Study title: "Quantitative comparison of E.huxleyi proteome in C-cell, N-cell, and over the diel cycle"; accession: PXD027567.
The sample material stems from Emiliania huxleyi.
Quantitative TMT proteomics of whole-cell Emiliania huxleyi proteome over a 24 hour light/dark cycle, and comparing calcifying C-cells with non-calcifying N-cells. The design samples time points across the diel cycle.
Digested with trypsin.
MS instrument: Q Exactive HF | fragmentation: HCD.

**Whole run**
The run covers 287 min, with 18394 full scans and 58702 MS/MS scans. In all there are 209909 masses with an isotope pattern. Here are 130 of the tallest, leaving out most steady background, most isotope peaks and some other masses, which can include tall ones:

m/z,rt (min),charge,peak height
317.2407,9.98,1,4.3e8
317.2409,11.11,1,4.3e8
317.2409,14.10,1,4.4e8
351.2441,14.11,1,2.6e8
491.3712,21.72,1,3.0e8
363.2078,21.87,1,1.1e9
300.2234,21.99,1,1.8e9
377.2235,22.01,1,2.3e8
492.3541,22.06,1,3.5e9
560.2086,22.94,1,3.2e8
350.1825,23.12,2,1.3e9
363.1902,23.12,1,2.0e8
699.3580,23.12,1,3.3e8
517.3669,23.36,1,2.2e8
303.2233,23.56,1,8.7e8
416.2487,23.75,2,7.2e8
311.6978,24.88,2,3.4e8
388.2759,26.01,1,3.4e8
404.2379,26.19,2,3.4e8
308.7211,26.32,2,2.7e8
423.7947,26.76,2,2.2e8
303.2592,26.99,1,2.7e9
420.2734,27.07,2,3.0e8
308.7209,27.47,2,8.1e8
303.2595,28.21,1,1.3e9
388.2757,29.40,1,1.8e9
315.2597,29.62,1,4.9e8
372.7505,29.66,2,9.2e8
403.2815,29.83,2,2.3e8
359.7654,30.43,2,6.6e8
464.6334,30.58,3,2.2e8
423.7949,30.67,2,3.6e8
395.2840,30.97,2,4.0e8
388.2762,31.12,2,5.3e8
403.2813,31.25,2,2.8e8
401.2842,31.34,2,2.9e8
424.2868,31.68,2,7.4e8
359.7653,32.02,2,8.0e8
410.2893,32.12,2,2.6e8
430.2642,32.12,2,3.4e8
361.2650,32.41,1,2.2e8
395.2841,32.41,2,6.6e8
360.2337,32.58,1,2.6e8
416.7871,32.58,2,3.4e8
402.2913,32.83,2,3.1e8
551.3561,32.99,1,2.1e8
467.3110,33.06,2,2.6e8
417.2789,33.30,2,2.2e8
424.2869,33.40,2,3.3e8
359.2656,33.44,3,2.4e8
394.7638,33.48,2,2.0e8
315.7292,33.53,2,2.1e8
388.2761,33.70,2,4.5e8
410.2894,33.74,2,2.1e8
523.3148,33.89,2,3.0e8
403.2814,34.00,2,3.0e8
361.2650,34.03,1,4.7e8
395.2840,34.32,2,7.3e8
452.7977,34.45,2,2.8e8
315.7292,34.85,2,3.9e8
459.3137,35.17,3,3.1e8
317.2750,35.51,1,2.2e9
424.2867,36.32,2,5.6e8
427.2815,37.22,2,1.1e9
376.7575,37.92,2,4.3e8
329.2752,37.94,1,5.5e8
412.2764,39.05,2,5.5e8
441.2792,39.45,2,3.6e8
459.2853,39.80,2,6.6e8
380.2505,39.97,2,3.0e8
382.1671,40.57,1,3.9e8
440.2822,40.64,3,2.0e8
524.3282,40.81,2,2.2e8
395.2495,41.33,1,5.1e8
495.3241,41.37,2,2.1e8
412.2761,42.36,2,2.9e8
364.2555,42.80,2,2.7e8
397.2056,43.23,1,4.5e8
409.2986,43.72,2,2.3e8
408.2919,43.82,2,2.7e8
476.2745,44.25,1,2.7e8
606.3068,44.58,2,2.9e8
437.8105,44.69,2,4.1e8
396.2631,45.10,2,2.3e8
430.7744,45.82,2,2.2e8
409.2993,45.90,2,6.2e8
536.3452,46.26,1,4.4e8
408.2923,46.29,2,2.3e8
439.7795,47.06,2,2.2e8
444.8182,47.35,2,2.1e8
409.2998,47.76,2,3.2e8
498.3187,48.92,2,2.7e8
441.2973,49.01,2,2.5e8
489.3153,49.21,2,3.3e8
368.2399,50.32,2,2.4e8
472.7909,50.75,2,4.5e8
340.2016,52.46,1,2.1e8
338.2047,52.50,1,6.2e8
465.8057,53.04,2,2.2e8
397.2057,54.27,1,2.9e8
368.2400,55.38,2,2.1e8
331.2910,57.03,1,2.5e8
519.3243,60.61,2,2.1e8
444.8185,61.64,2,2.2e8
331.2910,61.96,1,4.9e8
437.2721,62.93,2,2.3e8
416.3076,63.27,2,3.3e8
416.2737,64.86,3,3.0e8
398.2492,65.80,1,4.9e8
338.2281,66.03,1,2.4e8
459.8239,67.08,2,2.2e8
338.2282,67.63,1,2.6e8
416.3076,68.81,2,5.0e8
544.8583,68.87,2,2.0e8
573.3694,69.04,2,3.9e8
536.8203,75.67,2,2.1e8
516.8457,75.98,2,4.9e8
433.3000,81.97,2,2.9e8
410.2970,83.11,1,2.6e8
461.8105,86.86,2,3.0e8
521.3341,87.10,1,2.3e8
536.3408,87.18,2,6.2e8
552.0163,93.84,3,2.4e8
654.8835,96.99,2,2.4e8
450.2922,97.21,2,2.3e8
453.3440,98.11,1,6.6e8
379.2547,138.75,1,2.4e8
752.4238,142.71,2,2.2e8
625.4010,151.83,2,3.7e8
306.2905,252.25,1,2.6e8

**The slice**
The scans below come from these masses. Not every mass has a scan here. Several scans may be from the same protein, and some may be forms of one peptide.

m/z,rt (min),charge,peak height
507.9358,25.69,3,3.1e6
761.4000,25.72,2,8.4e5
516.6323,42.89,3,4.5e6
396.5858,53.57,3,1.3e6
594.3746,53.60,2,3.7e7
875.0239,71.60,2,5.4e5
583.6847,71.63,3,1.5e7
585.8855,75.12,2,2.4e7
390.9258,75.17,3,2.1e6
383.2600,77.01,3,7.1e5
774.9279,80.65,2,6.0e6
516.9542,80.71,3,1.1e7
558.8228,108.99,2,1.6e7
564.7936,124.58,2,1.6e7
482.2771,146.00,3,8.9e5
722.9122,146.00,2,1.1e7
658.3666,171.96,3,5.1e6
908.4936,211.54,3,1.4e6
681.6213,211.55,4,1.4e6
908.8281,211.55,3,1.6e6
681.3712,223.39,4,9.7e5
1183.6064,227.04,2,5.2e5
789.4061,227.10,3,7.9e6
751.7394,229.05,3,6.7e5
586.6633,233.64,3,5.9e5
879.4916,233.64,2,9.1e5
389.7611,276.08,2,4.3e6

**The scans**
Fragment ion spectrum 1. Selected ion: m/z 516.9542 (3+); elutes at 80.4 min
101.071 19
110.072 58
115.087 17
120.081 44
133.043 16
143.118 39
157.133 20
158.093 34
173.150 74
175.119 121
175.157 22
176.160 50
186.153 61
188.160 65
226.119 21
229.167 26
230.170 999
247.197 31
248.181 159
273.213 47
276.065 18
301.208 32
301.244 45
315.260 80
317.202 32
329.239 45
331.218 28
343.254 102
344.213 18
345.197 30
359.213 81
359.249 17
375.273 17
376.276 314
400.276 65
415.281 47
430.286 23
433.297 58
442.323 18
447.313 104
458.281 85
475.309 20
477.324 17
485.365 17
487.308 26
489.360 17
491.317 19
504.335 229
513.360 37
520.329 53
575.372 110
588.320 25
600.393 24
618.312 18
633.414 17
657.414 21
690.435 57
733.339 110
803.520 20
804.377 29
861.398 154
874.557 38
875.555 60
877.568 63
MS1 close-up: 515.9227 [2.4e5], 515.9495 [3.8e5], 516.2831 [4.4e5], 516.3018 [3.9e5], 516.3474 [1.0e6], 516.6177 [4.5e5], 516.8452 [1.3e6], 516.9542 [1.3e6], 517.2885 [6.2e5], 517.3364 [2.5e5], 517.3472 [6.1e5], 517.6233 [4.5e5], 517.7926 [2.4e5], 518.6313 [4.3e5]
Top candidate: (tmt)-EVC(cam)DAGLAGAK(tmt)
Reliability: very strong
Lower-ranked matches: none in contention
Protein: Putative methylenetetrahydrofolate reductase (EMIHUDRAFT_437840, R1BLH4)
What each peak is:
ion	m/z
imm C(cam)	133.043
cleaved tag	230.170
a1	331.218
b1	359.213
y1-NH3	359.249
y1	376.276
a2	430.286
y2	447.313
b2	458.281
y3-NH3	487.308
y3	504.335
y4	575.372
b3	618.312
b4	733.339
b5	804.377
b6	861.398

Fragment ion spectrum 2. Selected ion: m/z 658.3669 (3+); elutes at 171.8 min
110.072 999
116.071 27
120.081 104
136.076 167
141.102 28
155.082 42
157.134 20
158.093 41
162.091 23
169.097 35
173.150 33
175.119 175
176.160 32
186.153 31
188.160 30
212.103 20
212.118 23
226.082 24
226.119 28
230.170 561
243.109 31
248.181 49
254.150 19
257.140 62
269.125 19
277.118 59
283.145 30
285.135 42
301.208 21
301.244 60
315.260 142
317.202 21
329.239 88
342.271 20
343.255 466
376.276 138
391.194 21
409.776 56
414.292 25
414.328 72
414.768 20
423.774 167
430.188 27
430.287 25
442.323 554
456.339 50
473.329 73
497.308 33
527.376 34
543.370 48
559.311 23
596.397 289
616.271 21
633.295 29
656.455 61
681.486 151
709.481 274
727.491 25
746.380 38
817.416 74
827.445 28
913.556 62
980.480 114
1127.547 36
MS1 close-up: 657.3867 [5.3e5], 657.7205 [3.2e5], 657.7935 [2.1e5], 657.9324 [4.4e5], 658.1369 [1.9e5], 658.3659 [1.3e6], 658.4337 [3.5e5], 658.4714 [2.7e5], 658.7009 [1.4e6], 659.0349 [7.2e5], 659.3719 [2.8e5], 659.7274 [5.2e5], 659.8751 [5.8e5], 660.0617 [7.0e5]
Top candidate: (tmt)-LVPGLHFYALNQSER
Reliability: very strong
Lower-ranked matches: none in contention
Protein: Putative methylenetetrahydrofolate reductase (EMIHUDRAFT_437840, R1BLH4)
What each peak is:
ion	m/z
imm H	110.072
imm F	120.081
imm Y	136.076
int(PG)	155.082
y1-NH3	158.093
y1	175.119
cleaved tag	230.170
int(NQ)	243.109
int(VPG)	254.150
int(HF-CO)	257.140
int(HF)	285.135
a1	315.260
b1	343.255
y3	391.194
a2	414.328
b6-H2O++	414.768
b6++	423.774
b2	442.323
b7++	497.308
b4	596.397
y5-NH3	616.271
y5	633.295
a5	681.486
b5	709.481
y6	746.380
y7	817.416
y8	980.480
y9	1127.547

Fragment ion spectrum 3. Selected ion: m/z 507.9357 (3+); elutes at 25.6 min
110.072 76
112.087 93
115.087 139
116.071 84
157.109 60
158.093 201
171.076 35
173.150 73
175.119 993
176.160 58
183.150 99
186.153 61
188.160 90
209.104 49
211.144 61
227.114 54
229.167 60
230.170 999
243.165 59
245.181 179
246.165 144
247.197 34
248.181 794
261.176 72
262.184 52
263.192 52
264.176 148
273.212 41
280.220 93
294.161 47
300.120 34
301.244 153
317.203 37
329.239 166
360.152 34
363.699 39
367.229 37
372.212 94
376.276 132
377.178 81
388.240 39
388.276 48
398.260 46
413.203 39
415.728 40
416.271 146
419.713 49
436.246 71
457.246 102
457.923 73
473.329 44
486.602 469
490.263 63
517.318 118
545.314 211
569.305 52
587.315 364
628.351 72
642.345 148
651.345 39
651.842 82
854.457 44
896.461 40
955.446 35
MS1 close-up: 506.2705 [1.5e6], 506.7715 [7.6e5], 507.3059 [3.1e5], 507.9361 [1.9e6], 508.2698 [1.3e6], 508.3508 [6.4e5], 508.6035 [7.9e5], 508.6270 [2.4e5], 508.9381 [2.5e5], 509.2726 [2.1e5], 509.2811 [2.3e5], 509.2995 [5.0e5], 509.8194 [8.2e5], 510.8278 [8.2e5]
Top candidate: (tmt)-VSEM(ox)SRPLSDR
Reliability: very strong
Lower-ranked matches: none in contention
Protein: Putative methylenetetrahydrofolate reductase (EMIHUDRAFT_437840, R1BLH4)
What each peak is:
ion	m/z
imm R-NH3	112.087
y1-H2O	157.109
y1-NH3	158.093
y1	175.119
cleaved tag	230.170
y5++	294.161
a1	301.244
b1	329.239
y3-NH3	360.152
y6-NH3++	363.699
y6++	372.212
y3	377.178
a2	388.276
b2-H2O	398.260
int(PLSD)	413.203
y7++	415.728
b2	416.271
precursor-CH4SO+++	486.602
y4	490.263
a3	517.318
b3	545.314
y5-H2O	569.305
y5	587.315
b4-CH4SO	628.351

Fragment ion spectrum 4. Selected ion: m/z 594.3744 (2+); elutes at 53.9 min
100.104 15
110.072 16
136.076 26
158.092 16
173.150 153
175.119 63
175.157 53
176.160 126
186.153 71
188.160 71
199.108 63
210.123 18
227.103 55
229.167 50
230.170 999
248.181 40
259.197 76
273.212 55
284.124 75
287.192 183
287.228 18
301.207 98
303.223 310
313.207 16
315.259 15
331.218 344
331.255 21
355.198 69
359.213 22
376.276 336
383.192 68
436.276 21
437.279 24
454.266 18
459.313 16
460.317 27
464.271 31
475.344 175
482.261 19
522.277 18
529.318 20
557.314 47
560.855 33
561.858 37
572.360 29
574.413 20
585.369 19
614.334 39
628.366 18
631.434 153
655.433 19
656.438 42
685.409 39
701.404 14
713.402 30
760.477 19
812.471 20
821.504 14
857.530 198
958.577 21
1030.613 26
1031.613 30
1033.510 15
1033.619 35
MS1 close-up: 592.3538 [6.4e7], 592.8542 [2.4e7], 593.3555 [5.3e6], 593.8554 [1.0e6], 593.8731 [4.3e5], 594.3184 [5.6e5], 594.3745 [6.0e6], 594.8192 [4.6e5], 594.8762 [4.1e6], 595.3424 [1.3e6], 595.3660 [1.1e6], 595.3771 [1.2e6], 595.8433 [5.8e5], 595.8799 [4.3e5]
Top candidate: (tmt)-TPEGVVK(tmt)
Reliability: very strong
Lower-ranked matches: none in contention
Protein: Putative methylenetetrahydrofolate reductase (EMIHUDRAFT_437840, R1BLH4)
What each peak is:
ion	m/z
cleaved tag	230.170
int(PEG)	284.124
a1	303.223
b1	331.218
y1	376.276
int(PEGV)	383.192
y2	475.344
int(PEGVV)	482.261
a3	529.318
b3	557.314
y3	574.413
precursor-H2O++	585.369
b4	614.334
y4	631.434
a5	685.409
b5	713.402
y5	760.477
b6	812.471
y6	857.530

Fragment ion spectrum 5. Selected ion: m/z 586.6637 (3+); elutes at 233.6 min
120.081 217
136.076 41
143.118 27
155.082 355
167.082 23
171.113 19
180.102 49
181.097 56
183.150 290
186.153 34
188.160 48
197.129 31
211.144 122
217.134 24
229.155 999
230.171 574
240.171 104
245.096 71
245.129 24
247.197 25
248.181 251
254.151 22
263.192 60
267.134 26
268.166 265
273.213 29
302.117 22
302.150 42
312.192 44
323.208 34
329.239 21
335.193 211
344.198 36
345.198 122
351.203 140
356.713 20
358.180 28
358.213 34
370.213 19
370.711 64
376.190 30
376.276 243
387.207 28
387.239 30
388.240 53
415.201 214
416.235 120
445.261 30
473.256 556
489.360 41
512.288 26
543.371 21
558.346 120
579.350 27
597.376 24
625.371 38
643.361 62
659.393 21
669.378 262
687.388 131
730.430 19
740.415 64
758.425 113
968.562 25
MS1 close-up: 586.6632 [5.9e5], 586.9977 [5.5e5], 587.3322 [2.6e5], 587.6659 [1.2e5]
Top candidate: (tmt)-DAGITAPIFPGIM(ox)PL
Reliability: very strong
Lower-ranked matches: none in contention
Protein: Putative methylenetetrahydrofolate reductase (EMIHUDRAFT_437840, R1BLH4)
What each peak is:
ion	m/z
imm F	120.081
y2-H2O	211.144
y2	229.155
cleaved tag	230.171
int(PGI)	268.166
int(FPG)	302.150
y3-CH4SO	312.192
b1	345.198
y3-H2O	358.180
int(PIF)	358.213
y3	376.190
a2	388.240
int(PGIM(ox))	415.201
b2	416.235
a3	445.261
b3	473.256
int(PIFPG)	512.288
y6-CH4SO	579.350
int(PIFPGI)	625.371
a5	659.393
b5-H2O	669.378
b5	687.388
a6	730.430
b6-H2O	740.415
b6	758.425
b8	968.562

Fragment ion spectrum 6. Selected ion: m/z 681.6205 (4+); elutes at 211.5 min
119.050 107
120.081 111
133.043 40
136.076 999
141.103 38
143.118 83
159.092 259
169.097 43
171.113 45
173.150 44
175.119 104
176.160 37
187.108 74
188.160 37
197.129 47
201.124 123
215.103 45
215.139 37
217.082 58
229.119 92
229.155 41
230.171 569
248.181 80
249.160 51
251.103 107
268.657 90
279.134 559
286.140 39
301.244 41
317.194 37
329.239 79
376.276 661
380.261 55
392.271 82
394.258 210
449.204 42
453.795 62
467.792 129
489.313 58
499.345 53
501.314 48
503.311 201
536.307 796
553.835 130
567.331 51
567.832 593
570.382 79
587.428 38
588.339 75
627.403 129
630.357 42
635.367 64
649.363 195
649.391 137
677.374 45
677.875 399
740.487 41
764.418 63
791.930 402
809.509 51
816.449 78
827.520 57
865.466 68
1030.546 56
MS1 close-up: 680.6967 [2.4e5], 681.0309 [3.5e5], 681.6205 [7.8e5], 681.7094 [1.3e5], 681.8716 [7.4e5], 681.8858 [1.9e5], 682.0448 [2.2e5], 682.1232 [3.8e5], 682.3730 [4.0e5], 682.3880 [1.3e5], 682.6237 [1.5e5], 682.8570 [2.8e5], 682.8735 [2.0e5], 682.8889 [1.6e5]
Top candidate: (tmt)-K(tmt)AEFAEYGIDYLTDLC(cam)K(tmt)
Reliability: very strong
Lower-ranked matches: none in contention
Protein: Putative methylenetetrahydrofolate reductase (EMIHUDRAFT_437840, R1BLH4)
What each peak is:
ion	m/z
imm F	120.081
imm C(cam)	133.043
imm Y	136.076
int(GI-CO)	143.118
int(GI)	171.113
int(LT-H2O)	197.129
int(ID-CO)	201.124
int(LT)	215.139
int(TD)	217.082
int(ID)	229.119
cleaved tag	230.171
y2++	268.657
int(GID)	286.140
y1	376.276
b3++	394.258
int(YGID)	449.204
b4++	467.792
b5++	503.311
y2	536.307
b6++	567.832
b1	587.428
b7++	649.363
y3	649.391
b8++	677.875
y4	764.418
b10++	791.930
y5	865.466

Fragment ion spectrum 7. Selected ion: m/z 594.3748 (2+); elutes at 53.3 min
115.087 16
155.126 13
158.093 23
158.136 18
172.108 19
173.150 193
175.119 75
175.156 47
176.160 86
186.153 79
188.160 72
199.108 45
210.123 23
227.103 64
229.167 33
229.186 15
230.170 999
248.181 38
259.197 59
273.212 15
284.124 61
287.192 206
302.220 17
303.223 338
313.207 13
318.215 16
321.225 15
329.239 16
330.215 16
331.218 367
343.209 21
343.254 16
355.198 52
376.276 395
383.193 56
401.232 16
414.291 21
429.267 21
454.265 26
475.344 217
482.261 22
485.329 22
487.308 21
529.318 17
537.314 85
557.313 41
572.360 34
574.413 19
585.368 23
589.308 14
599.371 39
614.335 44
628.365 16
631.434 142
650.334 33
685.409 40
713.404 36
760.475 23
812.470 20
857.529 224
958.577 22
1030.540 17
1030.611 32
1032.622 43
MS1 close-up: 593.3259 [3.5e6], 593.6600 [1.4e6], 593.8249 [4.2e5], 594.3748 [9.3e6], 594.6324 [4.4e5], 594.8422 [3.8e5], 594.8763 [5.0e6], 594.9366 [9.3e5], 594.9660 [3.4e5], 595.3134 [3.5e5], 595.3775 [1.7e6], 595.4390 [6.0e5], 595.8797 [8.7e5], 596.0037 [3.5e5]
Same precursor as scan 4. Recurring here: that scan's b5, b6, y1, y2, y3, y4, y5 and y6.
Top candidate: (tmt)-TPEGVVK(tmt)
Reliability: very strong
Lower-ranked matches: none in contention
Protein: Putative methylenetetrahydrofolate reductase (EMIHUDRAFT_437840, R1BLH4)
What each peak is:
ion	m/z
cleaved tag	230.170
int(PEG)	284.124
a1	303.223
b1	331.218
y1	376.276
int(PEGV)	383.193
y6++	429.267
y2	475.344
int(PEGVV)	482.261
a3	529.318
b3	557.313
y3	574.413
precursor-H2O++	585.368
b4	614.335
y4	631.434
a5	685.409
b5	713.404
y5	760.475
b6	812.470
y6	857.529

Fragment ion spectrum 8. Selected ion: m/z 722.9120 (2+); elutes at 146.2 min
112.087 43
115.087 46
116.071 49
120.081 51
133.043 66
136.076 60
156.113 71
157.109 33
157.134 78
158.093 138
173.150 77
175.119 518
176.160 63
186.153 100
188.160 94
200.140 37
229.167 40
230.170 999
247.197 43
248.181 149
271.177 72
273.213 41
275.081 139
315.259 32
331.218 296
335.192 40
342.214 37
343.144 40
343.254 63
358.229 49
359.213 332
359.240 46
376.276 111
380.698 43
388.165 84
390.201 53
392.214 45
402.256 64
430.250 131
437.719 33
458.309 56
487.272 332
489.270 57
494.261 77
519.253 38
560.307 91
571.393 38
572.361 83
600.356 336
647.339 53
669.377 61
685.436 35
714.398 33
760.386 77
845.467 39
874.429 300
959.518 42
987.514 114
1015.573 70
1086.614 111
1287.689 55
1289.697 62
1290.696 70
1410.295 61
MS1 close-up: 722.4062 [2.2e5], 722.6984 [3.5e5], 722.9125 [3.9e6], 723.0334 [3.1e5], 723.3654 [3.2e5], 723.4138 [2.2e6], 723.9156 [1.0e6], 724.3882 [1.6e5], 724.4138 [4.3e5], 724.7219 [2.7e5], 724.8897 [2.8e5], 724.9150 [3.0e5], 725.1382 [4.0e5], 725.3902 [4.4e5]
Top candidate: (tmt)-EAGIC(cam)NIVALR
Reliability: very strong
Lower-ranked matches: none in contention
Protein: Putative methylenetetrahydrofolate reductase (EMIHUDRAFT_437840, R1BLH4)
What each peak is:
ion	m/z
imm R-NH3	112.087
imm C(cam)	133.043
y1-H2O	157.109
y1-NH3	158.093
y1	175.119
cleaved tag	230.170
y2-NH3	271.177
int(C(cam)N)	275.081
a1	331.218
y3-NH3	342.214
b1	359.213
y3	359.240
int(IC(cam)N)	388.165
a2	402.256
b2	430.250
y4	458.309
b3	487.272
y5	571.393
a4	572.361
b4	600.356
y6	685.436
precursor-NH3++	714.398
b5	760.386
y7	845.467
b6	874.429
a7	959.518
b7	987.514
y9	1015.573
y10	1086.614

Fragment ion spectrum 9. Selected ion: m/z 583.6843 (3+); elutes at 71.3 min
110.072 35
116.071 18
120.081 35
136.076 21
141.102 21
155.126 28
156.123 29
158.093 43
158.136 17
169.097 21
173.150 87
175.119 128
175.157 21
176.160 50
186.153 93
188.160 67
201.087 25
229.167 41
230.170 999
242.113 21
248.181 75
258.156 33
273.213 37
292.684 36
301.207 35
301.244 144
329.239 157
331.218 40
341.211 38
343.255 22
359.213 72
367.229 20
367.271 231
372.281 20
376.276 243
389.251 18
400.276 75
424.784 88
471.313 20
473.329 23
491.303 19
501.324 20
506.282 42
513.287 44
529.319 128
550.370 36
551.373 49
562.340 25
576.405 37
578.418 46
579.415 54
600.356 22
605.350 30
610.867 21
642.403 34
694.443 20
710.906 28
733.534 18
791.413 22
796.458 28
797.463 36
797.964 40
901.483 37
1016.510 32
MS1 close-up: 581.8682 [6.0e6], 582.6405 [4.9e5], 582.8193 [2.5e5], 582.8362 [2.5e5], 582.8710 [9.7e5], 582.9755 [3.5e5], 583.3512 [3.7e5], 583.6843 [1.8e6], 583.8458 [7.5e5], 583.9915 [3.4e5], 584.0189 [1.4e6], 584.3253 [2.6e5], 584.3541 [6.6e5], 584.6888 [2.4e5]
Top candidate: (tmt)-VAELSGDDK(tmt)K(tmt)
Reliability: very strong
Lower-ranked matches: none in contention
Protein: Putative methylenetetrahydrofolate reductase (EMIHUDRAFT_437840, R1BLH4)
What each peak is:
ion	m/z
cleaved tag	230.170
a1	301.244
b1	329.239
y2++	367.271
a2	372.281
y1	376.276
b2	400.276
y3++	424.784
a3	501.324
b3	529.319
y7++	610.867
b4	642.403
y9++	710.906
y2	733.534
b7	901.483
b8	1016.510

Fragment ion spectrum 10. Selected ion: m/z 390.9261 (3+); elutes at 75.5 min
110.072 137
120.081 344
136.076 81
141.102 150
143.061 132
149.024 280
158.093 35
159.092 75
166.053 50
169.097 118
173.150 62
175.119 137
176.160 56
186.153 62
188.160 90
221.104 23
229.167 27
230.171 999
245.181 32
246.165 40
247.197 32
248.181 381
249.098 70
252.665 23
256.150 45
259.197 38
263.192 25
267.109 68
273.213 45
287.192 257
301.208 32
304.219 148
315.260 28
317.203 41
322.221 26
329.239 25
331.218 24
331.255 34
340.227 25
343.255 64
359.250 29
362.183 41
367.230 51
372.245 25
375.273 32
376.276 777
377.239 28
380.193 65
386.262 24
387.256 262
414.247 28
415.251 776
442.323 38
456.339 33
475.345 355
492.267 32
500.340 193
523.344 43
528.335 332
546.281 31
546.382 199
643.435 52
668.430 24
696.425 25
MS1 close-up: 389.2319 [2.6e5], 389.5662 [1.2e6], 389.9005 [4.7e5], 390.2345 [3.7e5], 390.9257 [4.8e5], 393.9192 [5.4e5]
Top candidate: (tmt)-GQLPAVK(tmt)
Reliability: very strong
Lower-ranked matches: none in contention
Protein: Putative methylenetetrahydrofolate reductase (EMIHUDRAFT_437840, R1BLH4)
What each peak is:
ion	m/z
int(PA-CO)	141.102
int(PA)	169.097
cleaved tag	230.171
a1	259.197
b1	287.192
y4++	322.221
y1-NH3	359.250
y1	376.276
a2	387.256
b2	415.251
y2	475.345
a3	500.340
b3	528.335
y3	546.382
y4	643.435
a5	668.430
b5	696.425

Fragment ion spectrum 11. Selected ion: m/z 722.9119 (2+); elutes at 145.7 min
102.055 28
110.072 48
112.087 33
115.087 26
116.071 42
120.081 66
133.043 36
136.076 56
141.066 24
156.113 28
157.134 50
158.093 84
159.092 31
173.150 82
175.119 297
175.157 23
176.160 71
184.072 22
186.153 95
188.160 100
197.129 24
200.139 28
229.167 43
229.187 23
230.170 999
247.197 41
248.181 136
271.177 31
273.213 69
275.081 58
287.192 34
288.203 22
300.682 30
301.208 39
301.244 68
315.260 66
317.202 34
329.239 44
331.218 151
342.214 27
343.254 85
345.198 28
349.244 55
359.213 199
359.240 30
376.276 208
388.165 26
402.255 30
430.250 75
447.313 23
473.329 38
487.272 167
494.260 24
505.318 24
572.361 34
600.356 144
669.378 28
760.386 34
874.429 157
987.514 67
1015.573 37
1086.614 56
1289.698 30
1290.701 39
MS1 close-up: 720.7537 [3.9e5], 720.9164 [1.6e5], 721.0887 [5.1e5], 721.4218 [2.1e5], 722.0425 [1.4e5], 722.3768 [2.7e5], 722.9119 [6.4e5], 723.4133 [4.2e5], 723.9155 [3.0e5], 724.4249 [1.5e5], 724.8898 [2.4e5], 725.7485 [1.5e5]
The same precursor as scan 8. Shared peaks include scan 8's b4, b5, b6, b7, y1, y3, y9 and y10.
Top candidate: (tmt)-EAGIC(cam)NIVALR
Reliability: very strong
Lower-ranked matches: none in contention
Protein: Putative methylenetetrahydrofolate reductase (EMIHUDRAFT_437840, R1BLH4)
What each peak is:
ion	m/z
imm E	102.055
imm R-NH3	112.087
imm C(cam)	133.043
y1-NH3	158.093
y1	175.119
cleaved tag	230.170
y2-NH3	271.177
y2	288.203
a1	331.218
y3-NH3	342.214
b1	359.213
y3	359.240
int(IC(cam)N)	388.165
a2	402.255
b2	430.250
b3	487.272
a4	572.361
b4	600.356
b5	760.386
b6	874.429
b7	987.514
y9	1015.573
y10	1086.614

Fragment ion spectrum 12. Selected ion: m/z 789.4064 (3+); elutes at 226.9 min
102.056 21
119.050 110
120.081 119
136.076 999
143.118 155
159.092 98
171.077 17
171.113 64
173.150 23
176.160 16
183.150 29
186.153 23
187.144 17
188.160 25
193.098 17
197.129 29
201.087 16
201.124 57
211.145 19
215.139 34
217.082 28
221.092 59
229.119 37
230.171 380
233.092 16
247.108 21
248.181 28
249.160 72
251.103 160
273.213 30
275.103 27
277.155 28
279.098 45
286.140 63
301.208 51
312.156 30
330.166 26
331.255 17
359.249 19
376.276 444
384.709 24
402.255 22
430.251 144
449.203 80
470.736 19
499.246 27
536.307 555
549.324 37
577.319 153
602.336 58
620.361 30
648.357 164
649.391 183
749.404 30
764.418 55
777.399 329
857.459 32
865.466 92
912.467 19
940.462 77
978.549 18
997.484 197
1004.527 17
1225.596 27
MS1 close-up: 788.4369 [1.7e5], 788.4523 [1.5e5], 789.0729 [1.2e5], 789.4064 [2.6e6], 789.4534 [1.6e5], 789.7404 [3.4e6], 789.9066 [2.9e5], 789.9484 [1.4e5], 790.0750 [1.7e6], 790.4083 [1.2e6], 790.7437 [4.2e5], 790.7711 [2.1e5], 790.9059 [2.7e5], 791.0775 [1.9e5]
Against scan 6, the neutral mass is about 357.26 Da lighter. The peaks in common include scan 6's y1, y2, y3, y4 and y5.
Top candidate: (tmt)-AEFAEYGIDYLTDLC(cam)K(tmt)
Reliability: very strong
Lower-ranked matches: none in contention
Protein: Putative methylenetetrahydrofolate reductase (EMIHUDRAFT_437840, R1BLH4)
What each peak is:
ion	m/z
imm E	102.056
imm F	120.081
imm Y	136.076
int(GI-CO)	143.118
int(GI)	171.113
int(LT-CO)	187.144
int(YG-CO)	193.098
int(LT-H2O)	197.129
int(AE)	201.087
int(ID-CO)	201.124
int(LT)	215.139
int(TD)	217.082
int(YG)	221.092
int(ID)	229.119
cleaved tag	230.171
int(YL-CO)	249.160
int(DY-CO)	251.103
a1	273.213
int(YL)	277.155
int(DY)	279.098
int(GID)	286.140
b1	301.208
int(LTD-H2O)	312.156
int(LTD)	330.166
y1-NH3	359.249
y1	376.276
a2	402.255
b2	430.251
int(YGID)	449.203
y2	536.307
a3	549.324
b3	577.319
a4	620.361
b4	648.357
y3	649.391
a5	749.404
y4	764.418
b5	777.399
y5	865.466
a6	912.467
b6	940.462
y6	978.549
b7	997.484
b9	1225.596

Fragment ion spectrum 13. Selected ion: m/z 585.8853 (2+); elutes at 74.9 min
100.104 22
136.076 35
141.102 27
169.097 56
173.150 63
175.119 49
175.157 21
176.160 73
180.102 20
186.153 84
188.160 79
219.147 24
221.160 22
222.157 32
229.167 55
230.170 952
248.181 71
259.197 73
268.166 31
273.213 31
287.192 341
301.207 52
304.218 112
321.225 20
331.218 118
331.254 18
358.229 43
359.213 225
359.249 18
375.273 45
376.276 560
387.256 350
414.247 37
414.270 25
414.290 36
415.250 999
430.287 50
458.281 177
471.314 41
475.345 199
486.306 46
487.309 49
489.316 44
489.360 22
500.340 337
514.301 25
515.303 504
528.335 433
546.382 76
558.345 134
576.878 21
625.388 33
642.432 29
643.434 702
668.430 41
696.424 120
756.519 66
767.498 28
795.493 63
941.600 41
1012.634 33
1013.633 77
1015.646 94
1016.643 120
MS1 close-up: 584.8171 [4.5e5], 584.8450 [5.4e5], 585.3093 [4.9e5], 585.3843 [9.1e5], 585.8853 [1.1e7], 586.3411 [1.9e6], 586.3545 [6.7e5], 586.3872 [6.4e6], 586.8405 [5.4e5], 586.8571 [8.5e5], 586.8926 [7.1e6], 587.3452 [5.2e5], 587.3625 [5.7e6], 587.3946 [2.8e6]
The same neutral mass as scan 10, at another charge. Recurring here: scan 10's b1, b2, b3, b5, y1, y2, y3 and y4.
Top candidate: (tmt)-GQLPAVK(tmt)
Reliability: very strong
Lower-ranked matches: none in contention
Protein: Putative methylenetetrahydrofolate reductase (EMIHUDRAFT_437840, R1BLH4)
What each peak is:
ion	m/z
int(PA-CO)	141.102
int(PA)	169.097
cleaved tag	230.170
a1	259.197
int(PAV)	268.166
b1	287.192
y1-NH3	359.249
y1	376.276
a2	387.256
b2	415.250
y2	475.345
a3	500.340
b3	528.335
y3	546.382
precursor-H2O++	576.878
b4	625.388
y4	643.434
a5	668.430
b5	696.424
y5	756.519
a6	767.498
b6	795.493

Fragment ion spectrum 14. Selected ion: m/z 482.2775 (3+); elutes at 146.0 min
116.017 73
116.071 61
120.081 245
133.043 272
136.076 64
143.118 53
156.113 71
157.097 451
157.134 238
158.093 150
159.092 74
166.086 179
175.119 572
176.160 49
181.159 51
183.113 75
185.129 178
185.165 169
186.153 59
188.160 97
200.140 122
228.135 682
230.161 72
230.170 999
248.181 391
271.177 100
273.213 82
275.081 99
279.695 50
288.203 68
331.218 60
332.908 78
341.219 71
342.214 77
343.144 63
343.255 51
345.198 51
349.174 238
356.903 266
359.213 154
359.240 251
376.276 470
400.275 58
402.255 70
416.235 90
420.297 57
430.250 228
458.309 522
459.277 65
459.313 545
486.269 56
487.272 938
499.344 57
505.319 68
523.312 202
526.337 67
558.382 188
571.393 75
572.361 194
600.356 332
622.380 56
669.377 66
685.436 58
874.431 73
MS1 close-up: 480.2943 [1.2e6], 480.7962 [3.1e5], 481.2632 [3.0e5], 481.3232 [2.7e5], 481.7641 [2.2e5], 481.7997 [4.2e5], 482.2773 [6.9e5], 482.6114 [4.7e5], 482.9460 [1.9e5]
Same neutral mass as scan 8, in a different charge state and at about the same time. Shared peaks include that scan's b3, b4, b6, y1, y3, y4, y5 and y6.
Top candidate: (tmt)-EAGIC(cam)NIVALR
Reliability: very strong
Lower-ranked matches: none in contention
Protein: Putative methylenetetrahydrofolate reductase (EMIHUDRAFT_437840, R1BLH4)
What each peak is:
ion	m/z
imm C(cam)	133.043
y1-NH3	158.093
y1	175.119
cleaved tag	230.170
y2-NH3	271.177
y2	288.203
a1	331.218
y3-NH3	342.214
b1	359.213
y3	359.240
a2	402.255
b2	430.250
y4	458.309
a3	459.277
b3	487.272
y5	571.393
a4	572.361
b4	600.356
y6	685.436
b6	874.431

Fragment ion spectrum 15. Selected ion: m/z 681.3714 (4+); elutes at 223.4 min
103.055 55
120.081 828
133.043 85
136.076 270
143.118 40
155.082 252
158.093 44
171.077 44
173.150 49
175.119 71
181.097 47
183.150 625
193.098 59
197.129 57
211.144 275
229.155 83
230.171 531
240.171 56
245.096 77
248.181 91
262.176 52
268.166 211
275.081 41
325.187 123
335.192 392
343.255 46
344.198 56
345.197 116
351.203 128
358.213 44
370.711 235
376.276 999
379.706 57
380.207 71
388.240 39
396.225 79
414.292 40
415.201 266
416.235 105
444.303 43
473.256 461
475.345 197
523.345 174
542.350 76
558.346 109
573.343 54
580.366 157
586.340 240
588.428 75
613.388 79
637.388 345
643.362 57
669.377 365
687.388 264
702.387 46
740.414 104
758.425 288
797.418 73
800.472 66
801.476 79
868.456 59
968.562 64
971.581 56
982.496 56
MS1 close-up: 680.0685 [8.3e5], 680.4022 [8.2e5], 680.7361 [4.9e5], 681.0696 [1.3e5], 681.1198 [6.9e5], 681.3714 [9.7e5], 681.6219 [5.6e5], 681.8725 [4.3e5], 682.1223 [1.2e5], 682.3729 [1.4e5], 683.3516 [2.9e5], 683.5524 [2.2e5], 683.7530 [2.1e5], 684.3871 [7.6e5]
Top candidate: (tmt)-DAGITAPIFPGIM(ox)PLNAC(cam)GGFK(tmt) via the M+1 peak
Reliability: weak
Lower-ranked matches: (tmt)-DAGITAPIFP(ox)GIMPLNAC(cam)GGFK(tmt) via the M+1 peak [weak]
Protein: Putative methylenetetrahydrofolate reductase (EMIHUDRAFT_437840, R1BLH4)
What each peak is, assuming the first:
ion	m/z
imm F	120.081
imm C(cam)	133.043
int(PG)	155.082
int(PI-CO)	183.150
int(PI)	211.144
cleaved tag	230.171
int(M(ox)P)	245.096
y2++	262.176
int(PGI)	268.166
int(C(cam)GG)	275.081
int(PLN)	325.187
b1	345.197
int(PIF)	358.213
y1	376.276
a2	388.240
int(PLNA)	396.225
int(PGIM(ox))	415.201
b2	416.235
b3	473.256
y2	523.345
a4	558.346
y3	580.366
b4	586.340
y4	637.388
b5-H2O	669.377
b5	687.388
b6-H2O	740.414
b6	758.425
y5	797.418
y6	868.456
b8	968.562
y7	982.496

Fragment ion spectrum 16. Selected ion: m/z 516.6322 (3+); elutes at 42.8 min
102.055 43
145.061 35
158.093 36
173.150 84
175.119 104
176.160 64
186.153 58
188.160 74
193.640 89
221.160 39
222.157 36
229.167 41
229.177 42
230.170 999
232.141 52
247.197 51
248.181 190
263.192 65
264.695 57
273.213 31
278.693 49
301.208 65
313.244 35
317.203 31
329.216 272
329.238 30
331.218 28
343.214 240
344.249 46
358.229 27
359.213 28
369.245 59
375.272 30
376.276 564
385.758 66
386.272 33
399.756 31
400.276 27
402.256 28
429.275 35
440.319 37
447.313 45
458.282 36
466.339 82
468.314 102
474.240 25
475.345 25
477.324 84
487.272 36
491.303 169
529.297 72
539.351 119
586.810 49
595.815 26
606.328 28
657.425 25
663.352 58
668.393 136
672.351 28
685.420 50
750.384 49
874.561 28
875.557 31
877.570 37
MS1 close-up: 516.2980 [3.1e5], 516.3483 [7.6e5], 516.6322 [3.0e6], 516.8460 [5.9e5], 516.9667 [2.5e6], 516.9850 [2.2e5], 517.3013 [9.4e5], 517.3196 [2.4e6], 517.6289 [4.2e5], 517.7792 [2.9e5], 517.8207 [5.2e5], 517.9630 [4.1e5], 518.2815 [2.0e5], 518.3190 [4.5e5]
Top candidate: (tmt)-RVAELSGDDK(tmt)
Reliability: very strong
Lower-ranked matches: none in contention
Protein: Putative methylenetetrahydrofolate reductase (EMIHUDRAFT_437840, R1BLH4)
What each peak is:
ion	m/z
imm E	102.055
b1++	193.640
cleaved tag	230.170
b3++	278.693
b4++	343.214
y1	376.276
b1	386.272
b5++	399.756
b2-NH3	468.314
y2	491.303
b8++	529.297
b3-NH3	539.351
b9++	586.810
y3	606.328
a4	657.425
y4	663.352
b4-NH3	668.393
b4	685.420
y5	750.384

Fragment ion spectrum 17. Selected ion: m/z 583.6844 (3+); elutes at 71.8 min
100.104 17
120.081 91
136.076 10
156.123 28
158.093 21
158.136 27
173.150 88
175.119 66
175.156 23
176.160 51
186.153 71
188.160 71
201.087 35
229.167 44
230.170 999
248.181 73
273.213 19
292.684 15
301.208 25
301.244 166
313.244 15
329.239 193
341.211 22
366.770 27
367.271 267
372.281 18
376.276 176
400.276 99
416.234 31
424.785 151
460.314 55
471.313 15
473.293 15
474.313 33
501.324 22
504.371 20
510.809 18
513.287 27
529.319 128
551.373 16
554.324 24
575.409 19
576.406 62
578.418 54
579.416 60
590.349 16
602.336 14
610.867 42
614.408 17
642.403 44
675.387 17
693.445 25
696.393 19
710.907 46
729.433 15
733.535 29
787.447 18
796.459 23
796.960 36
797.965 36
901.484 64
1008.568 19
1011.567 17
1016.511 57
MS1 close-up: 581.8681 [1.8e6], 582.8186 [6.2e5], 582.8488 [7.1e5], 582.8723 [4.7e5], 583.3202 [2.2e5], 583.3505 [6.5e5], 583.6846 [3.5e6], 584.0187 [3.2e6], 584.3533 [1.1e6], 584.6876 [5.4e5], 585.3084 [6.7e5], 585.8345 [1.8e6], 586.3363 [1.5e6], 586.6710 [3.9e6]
Same precursor as scan 9. The peaks in common include scan 9's b7, b8, y1, y2, y2++, y3++, y7++ and y9++.
Top candidate: (tmt)-VAELSGDDK(tmt)K(tmt)
Reliability: very strong
Lower-ranked matches: none in contention
Protein: Putative methylenetetrahydrofolate reductase (EMIHUDRAFT_437840, R1BLH4)
What each peak is:
ion	m/z
cleaved tag	230.170
a1	301.244
b1	329.239
y2++	367.271
a2	372.281
y1	376.276
b2	400.276
y3++	424.785
y4-H2O++	473.293
a3	501.324
y5++	510.809
b3	529.319
y6++	554.324
y7++	610.867
a4	614.408
b4	642.403
y8++	675.387
y9++	710.907
b5	729.433
y2	733.535
b7	901.484
b8	1016.511

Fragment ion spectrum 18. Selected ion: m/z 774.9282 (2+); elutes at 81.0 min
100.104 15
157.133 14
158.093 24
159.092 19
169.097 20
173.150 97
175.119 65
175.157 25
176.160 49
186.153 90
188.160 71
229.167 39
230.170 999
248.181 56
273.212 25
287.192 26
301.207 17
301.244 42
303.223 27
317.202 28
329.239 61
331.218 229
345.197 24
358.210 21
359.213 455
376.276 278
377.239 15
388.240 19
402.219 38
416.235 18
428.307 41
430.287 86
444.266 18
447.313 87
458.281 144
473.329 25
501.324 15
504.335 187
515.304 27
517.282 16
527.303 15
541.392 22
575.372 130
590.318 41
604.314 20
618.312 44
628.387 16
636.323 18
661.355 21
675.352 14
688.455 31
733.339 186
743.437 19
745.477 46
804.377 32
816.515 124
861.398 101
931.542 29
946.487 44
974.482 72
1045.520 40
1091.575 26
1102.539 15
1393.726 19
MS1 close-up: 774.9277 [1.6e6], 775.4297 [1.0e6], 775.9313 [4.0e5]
The same neutral mass as scan 1, at another charge. Shared peaks include that scan's b3, b4, b5, b6, y1, y2, y3 and y4.
Top candidate: (tmt)-EVC(cam)DAGLAGAK(tmt)
Reliability: very strong
Lower-ranked matches: none in contention
Protein: Putative methylenetetrahydrofolate reductase (EMIHUDRAFT_437840, R1BLH4)
What each peak is:
ion	m/z
cleaved tag	230.170
a1	331.218
b1	359.213
y1	376.276
a2	430.287
y2	447.313
b2	458.281
y3	504.335
y4	575.372
a3	590.318
b3	618.312
y5	688.455
b4	733.339
y6	745.477
b5	804.377
y7	816.515
b6	861.398
y8	931.542
a7	946.487
b7	974.482
b8	1045.520
y9	1091.575
b9	1102.539

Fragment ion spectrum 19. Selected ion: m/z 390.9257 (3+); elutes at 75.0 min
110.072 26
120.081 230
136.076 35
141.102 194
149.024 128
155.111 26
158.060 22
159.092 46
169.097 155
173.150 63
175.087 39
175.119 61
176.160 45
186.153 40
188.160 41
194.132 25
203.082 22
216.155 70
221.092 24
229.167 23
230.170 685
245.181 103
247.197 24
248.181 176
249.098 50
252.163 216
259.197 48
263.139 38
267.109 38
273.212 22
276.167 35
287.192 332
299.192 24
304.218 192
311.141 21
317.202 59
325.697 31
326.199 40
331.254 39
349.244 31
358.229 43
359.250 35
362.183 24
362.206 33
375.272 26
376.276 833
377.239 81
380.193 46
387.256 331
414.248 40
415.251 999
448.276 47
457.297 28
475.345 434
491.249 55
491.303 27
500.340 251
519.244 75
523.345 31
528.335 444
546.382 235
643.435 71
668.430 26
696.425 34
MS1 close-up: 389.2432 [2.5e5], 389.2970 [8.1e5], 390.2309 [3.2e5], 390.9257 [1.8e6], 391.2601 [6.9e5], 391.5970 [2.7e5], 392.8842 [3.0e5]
Same neutral mass as scan 13, in a different charge state and at about the same time. Shared peaks include that scan's b1, b2, b3, b5, y1, y2, y3 and y4.
Top candidate: (tmt)-GQLPAVK(tmt)
Reliability: very strong
Lower-ranked matches: none in contention
Protein: Putative methylenetetrahydrofolate reductase (EMIHUDRAFT_437840, R1BLH4)
What each peak is:
ion	m/z
int(PA-CO)	141.102
int(PA)	169.097
cleaved tag	230.170
a1	259.197
b1	287.192
y1-NH3	359.250
y1	376.276
a2	387.256
b2	415.251
y2	475.345
a3	500.340
b3	528.335
y3	546.382
y4	643.435
a5	668.430
b5	696.425

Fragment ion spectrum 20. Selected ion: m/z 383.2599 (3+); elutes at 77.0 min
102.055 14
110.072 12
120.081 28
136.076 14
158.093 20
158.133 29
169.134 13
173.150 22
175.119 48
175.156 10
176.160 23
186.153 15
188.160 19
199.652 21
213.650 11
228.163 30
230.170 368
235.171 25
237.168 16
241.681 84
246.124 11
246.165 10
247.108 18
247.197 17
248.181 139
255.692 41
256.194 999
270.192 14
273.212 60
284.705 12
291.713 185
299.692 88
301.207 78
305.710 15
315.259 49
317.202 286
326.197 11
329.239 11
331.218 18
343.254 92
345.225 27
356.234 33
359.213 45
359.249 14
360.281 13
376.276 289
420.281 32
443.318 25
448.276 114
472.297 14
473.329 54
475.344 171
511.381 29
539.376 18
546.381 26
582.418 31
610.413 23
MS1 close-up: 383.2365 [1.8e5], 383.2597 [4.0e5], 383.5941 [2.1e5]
Top candidate: no confident match

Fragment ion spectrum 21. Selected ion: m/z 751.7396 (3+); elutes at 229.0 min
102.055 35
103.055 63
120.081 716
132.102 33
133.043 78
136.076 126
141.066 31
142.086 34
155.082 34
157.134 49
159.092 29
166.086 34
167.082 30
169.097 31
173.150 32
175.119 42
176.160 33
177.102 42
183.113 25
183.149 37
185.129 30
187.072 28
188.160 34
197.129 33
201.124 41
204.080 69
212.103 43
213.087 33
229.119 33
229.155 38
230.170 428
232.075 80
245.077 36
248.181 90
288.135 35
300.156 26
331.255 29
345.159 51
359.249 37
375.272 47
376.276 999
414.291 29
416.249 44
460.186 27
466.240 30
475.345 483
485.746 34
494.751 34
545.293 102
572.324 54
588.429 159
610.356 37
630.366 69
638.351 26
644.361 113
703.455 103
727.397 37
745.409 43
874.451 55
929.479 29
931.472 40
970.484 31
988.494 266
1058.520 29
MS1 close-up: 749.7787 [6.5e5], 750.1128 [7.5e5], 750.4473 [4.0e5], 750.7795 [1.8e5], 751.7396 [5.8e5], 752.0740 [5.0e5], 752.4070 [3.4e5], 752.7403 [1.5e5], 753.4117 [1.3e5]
Top candidate: (tmt)-WEVTEGGFAC(cam)ALDLVK(tmt)
Reliability: very strong
Lower-ranked matches: none in contention
Protein: Putative methylenetetrahydrofolate reductase (EMIHUDRAFT_437840, R1BLH4)
What each peak is:
ion	m/z
imm E	102.055
imm F	120.081
imm C(cam)	133.043
int(AL-CO)	157.134
imm W	159.092
int(VT-H2O)	183.113
int(AL)	185.129
int(EG)	187.072
int(VT)	201.124
int(AC(cam)-CO)	204.080
int(EV)	229.119
cleaved tag	230.170
int(AC(cam))	232.075
int(ALD)	300.156
int(C(cam)AL)	345.159
y1-NH3	359.249
y1	376.276
b1	416.249
int(C(cam)ALD)	460.186
y2	475.345
b2	545.293
y3	588.429
b3	644.361
y4	703.455
b4-H2O	727.397
b4	745.409
b5	874.451
b6	931.472
b7-H2O	970.484
b7	988.494

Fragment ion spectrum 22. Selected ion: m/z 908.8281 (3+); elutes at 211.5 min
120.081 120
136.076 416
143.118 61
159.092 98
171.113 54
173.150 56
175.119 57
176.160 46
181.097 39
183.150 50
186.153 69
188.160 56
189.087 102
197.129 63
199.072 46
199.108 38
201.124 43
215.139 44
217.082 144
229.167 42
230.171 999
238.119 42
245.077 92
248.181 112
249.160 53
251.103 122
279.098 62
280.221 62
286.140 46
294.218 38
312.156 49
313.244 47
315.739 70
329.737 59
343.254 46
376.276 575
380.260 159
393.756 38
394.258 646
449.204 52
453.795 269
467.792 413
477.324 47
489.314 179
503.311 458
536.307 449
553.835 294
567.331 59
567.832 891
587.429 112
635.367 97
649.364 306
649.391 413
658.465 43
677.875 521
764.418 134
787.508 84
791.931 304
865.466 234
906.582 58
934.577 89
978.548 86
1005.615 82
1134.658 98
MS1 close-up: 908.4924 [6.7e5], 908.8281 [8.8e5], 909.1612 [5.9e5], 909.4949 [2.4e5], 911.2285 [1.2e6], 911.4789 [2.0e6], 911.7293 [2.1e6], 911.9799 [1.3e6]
Top candidate: (tmt)-K(tmt)AEFAEYGIDYLTDLC(cam)K(tmt) via the M+1 peak
Reliability: very strong
Lower-ranked matches: none in contention
Protein: Putative methylenetetrahydrofolate reductase (EMIHUDRAFT_437840, R1BLH4)
What each peak is:
ion	m/z
imm F	120.081
imm Y	136.076
int(GI-CO)	143.118
int(GI)	171.113
int(TD-CO)	189.087
int(LT-H2O)	197.129
int(TD-H2O)	199.072
int(LT)	215.139
int(TD)	217.082
cleaved tag	230.171
int(DY-CO)	251.103
int(DY)	279.098
int(GID)	286.140
b1++	294.218
b2++	329.737
y1	376.276
b3++	394.258
int(YGID)	449.204
b4++	467.792
b5++	503.311
y2	536.307
b6++	567.832
b1	587.429
b7++	649.364
y3	649.391
b2	658.465
b8++	677.875
y4	764.418
b3	787.508
b10++	791.931
y5	865.466
a4	906.582
b4	934.577
y6	978.548
b5	1005.615
b6	1134.658

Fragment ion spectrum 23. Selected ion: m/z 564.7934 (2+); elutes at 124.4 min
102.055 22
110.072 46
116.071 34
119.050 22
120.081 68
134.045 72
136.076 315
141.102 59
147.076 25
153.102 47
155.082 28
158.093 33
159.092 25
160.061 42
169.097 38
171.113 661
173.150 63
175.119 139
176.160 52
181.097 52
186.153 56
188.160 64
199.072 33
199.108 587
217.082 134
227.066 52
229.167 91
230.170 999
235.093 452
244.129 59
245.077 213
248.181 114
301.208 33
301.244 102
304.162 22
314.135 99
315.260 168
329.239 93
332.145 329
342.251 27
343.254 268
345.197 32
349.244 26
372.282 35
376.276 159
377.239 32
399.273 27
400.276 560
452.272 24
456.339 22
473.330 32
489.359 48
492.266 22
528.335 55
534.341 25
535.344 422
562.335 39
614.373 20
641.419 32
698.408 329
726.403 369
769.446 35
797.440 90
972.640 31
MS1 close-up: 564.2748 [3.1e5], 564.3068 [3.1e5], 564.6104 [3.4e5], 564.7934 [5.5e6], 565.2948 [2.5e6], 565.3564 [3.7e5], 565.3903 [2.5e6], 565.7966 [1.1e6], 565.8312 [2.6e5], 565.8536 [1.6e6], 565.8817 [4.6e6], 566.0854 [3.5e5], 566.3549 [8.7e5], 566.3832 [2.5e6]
Top candidate: (tmt)-LGYYAPTD
Reliability: moderate
Lower-ranked matches: none in contention
Protein: Putative methylenetetrahydrofolate reductase (EMIHUDRAFT_437840, R1BLH4), if the peptide is right
What each peak is:
ion	m/z
y1	134.045
imm Y	136.076
y2-H2O	217.082
cleaved tag	230.170
y2	235.093
y3-H2O	314.135
a1	315.260
y3	332.145
b1	343.254
a2	372.282
b2	400.276
a3	535.344
a4	698.408
b4	726.403
a5	769.446
b5	797.440

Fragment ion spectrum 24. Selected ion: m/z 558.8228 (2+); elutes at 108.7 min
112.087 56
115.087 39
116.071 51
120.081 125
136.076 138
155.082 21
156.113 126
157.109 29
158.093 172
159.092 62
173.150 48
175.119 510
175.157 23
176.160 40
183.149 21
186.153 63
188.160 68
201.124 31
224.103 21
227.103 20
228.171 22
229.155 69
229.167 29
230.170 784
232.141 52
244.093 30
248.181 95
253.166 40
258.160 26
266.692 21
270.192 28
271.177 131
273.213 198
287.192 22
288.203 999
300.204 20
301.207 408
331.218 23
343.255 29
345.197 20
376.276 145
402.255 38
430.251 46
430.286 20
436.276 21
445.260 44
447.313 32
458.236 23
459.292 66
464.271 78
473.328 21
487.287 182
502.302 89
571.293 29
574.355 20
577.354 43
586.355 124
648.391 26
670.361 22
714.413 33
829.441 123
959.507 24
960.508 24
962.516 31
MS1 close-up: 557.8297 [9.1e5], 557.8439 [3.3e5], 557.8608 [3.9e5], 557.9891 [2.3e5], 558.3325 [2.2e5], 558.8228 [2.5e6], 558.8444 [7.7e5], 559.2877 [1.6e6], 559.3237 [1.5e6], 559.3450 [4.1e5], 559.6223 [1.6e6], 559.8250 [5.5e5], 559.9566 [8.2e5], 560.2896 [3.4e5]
Top candidate: (tmt)-AWVQDLR
Reliability: moderate
Lower-ranked matches: none in contention
Protein: Putative methylenetetrahydrofolate reductase (EMIHUDRAFT_437840, R1BLH4), if the peptide is right
What each peak is:
ion	m/z
imm R-NH3	112.087
y1-H2O	157.109
y1-NH3	158.093
imm W	159.092
y1	175.119
cleaved tag	230.170
int(QD)	244.093
y2-H2O	270.192
y2-NH3	271.177
a1	273.213
y2	288.203
b1	301.207
a2	459.292
b2	487.287
b3	586.355
b4	714.413
b5	829.441

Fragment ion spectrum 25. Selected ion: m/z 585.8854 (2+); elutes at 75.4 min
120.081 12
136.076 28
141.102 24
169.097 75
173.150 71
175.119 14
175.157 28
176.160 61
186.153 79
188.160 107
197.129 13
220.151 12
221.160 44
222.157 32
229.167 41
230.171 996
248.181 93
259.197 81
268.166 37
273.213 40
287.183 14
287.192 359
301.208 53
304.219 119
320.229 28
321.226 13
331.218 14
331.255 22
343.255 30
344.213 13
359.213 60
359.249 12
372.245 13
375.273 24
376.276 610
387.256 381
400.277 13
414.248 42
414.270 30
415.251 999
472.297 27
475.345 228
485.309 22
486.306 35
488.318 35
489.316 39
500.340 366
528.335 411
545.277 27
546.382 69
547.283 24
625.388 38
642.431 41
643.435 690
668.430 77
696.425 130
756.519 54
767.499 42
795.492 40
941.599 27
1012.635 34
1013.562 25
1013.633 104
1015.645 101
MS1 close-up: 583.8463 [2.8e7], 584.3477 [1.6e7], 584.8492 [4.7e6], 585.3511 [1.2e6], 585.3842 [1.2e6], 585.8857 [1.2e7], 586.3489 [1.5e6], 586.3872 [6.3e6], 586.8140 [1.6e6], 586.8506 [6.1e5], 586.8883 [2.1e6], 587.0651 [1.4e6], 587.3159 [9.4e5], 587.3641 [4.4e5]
The same precursor as scan 13. The peaks in common include scan 13's b4, b5, b6, y1, y2, y3, y4 and y5.
Top candidate: (tmt)-GQLPAVK(tmt)
Reliability: very strong
Lower-ranked matches: none in contention
Protein: Putative methylenetetrahydrofolate reductase (EMIHUDRAFT_437840, R1BLH4)
What each peak is:
ion	m/z
int(PA-CO)	141.102
int(PA)	169.097
cleaved tag	230.171
a1	259.197
int(PAV)	268.166
b1	287.192
y1-NH3	359.249
y1	376.276
a2	387.256
b2	415.251
y2	475.345
a3	500.340
b3	528.335
y3	546.382
b4	625.388
y4	643.435
a5	668.430
b5	696.425
y5	756.519
a6	767.499
b6	795.492

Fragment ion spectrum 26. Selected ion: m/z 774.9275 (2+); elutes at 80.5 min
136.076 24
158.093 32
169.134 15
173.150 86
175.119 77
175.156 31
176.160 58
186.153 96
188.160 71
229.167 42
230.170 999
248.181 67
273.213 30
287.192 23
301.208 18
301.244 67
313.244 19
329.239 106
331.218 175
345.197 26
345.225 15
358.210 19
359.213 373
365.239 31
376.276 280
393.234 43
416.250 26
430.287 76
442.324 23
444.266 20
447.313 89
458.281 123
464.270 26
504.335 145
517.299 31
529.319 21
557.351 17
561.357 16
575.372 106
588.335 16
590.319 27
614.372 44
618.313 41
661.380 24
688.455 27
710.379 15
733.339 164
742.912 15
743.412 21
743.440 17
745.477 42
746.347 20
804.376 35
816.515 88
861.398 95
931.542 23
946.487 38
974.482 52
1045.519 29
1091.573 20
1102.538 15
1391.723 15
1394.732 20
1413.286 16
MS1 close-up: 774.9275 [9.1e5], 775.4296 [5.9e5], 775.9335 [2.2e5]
Same neutral mass as scan 1, at another charge and at about the same time. The peaks in common include that scan's b3, b4, b5, b6, y1, y2, y3 and y4.
Top candidate: (tmt)-EVC(cam)DAGLAGAK(tmt)
Reliability: very strong
Lower-ranked matches: none in contention
Protein: Putative methylenetetrahydrofolate reductase (EMIHUDRAFT_437840, R1BLH4)
What each peak is:
ion	m/z
cleaved tag	230.170
a1	331.218
b1	359.213
y1	376.276
a2	430.287
y2	447.313
b2	458.281
y3	504.335
y4	575.372
a3	590.319
b3	618.313
y5	688.455
b4	733.339
y6	745.477
b5	804.376
y7	816.515
b6	861.398
y8	931.542
a7	946.487
b7	974.482
b8	1045.519
y9	1091.573
b9	1102.538

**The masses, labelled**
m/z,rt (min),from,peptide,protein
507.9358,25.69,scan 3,(tmt)-VSEM(ox)SRPLSDR,Putative methylenetetrahydrofolate reductase (R1BLH4)
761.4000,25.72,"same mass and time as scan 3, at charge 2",(tmt)-VSEM(ox)SRPLSDR,Putative methylenetetrahydrofolate reductase (R1BLH4)
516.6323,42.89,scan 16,(tmt)-RVAELSGDDK(tmt),Putative methylenetetrahydrofolate reductase (R1BLH4)
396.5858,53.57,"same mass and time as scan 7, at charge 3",(tmt)-TPEGVVK(tmt),Putative methylenetetrahydrofolate reductase (R1BLH4)
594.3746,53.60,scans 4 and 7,(tmt)-TPEGVVK(tmt),Putative methylenetetrahydrofolate reductase (R1BLH4)
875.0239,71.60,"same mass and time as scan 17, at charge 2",(tmt)-VAELSGDDK(tmt)K(tmt),Putative methylenetetrahydrofolate reductase (R1BLH4)
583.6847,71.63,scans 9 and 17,(tmt)-VAELSGDDK(tmt)K(tmt),Putative methylenetetrahydrofolate reductase (R1BLH4)
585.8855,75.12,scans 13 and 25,(tmt)-GQLPAVK(tmt),Putative methylenetetrahydrofolate reductase (R1BLH4)
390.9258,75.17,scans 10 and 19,(tmt)-GQLPAVK(tmt),Putative methylenetetrahydrofolate reductase (R1BLH4)
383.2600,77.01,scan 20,unassigned,-
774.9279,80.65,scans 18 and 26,(tmt)-EVC(cam)DAGLAGAK(tmt),Putative methylenetetrahydrofolate reductase (R1BLH4)
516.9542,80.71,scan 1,(tmt)-EVC(cam)DAGLAGAK(tmt),Putative methylenetetrahydrofolate reductase (R1BLH4)
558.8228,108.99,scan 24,(tmt)-AWVQDLR (uncertain),"Putative methylenetetrahydrofolate reductase (R1BLH4), if the peptide is right"
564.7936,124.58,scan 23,(tmt)-LGYYAPTD (uncertain),"Putative methylenetetrahydrofolate reductase (R1BLH4), if the peptide is right"
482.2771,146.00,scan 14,(tmt)-EAGIC(cam)NIVALR,Putative methylenetetrahydrofolate reductase (R1BLH4)
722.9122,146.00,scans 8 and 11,(tmt)-EAGIC(cam)NIVALR,Putative methylenetetrahydrofolate reductase (R1BLH4)
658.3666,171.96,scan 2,(tmt)-LVPGLHFYALNQSER,Putative methylenetetrahydrofolate reductase (R1BLH4)
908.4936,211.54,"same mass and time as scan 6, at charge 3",(tmt)-K(tmt)AEFAEYGIDYLTDLC(cam)K(tmt),Putative methylenetetrahydrofolate reductase (R1BLH4)
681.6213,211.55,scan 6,(tmt)-K(tmt)AEFAEYGIDYLTDLC(cam)K(tmt),Putative methylenetetrahydrofolate reductase (R1BLH4)
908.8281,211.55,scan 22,(tmt)-K(tmt)AEFAEYGIDYLTDLC(cam)K(tmt) via the M+1 peak,Putative methylenetetrahydrofolate reductase (R1BLH4)
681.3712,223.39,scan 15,(tmt)-DAGITAPIFPGIM(ox)PLNAC(cam)GGFK(tmt) via the M+1 peak (site uncertain),Putative methylenetetrahydrofolate reductase (R1BLH4)
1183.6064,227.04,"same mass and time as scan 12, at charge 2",(tmt)-AEFAEYGIDYLTDLC(cam)K(tmt),Putative methylenetetrahydrofolate reductase (R1BLH4)
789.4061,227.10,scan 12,(tmt)-AEFAEYGIDYLTDLC(cam)K(tmt),Putative methylenetetrahydrofolate reductase (R1BLH4)
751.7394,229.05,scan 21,(tmt)-WEVTEGGFAC(cam)ALDLVK(tmt),Putative methylenetetrahydrofolate reductase (R1BLH4)
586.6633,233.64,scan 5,(tmt)-DAGITAPIFPGIM(ox)PL,Putative methylenetetrahydrofolate reductase (R1BLH4)
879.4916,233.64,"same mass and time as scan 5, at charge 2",(tmt)-DAGITAPIFPGIM(ox)PL,Putative methylenetetrahydrofolate reductase (R1BLH4)
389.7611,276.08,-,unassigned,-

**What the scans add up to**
- Scans 1, 2, 3, 4, 5, 6, 7, 8, 9, 10, 11, 12, 13, 14, 15, 16, 17, 18, 19, 21, 22, 25 and 26: 13 peptides of Putative methylenetetrahydrofolate reductase (EMIHUDRAFT_437840, R1BLH4). These scans cover residues 15-21, 50-56, 113-134, 144-159, 187-197, 255-276, 293-319 and 326-340 of its 355 residues. Scans 23 and 24 may belong here too.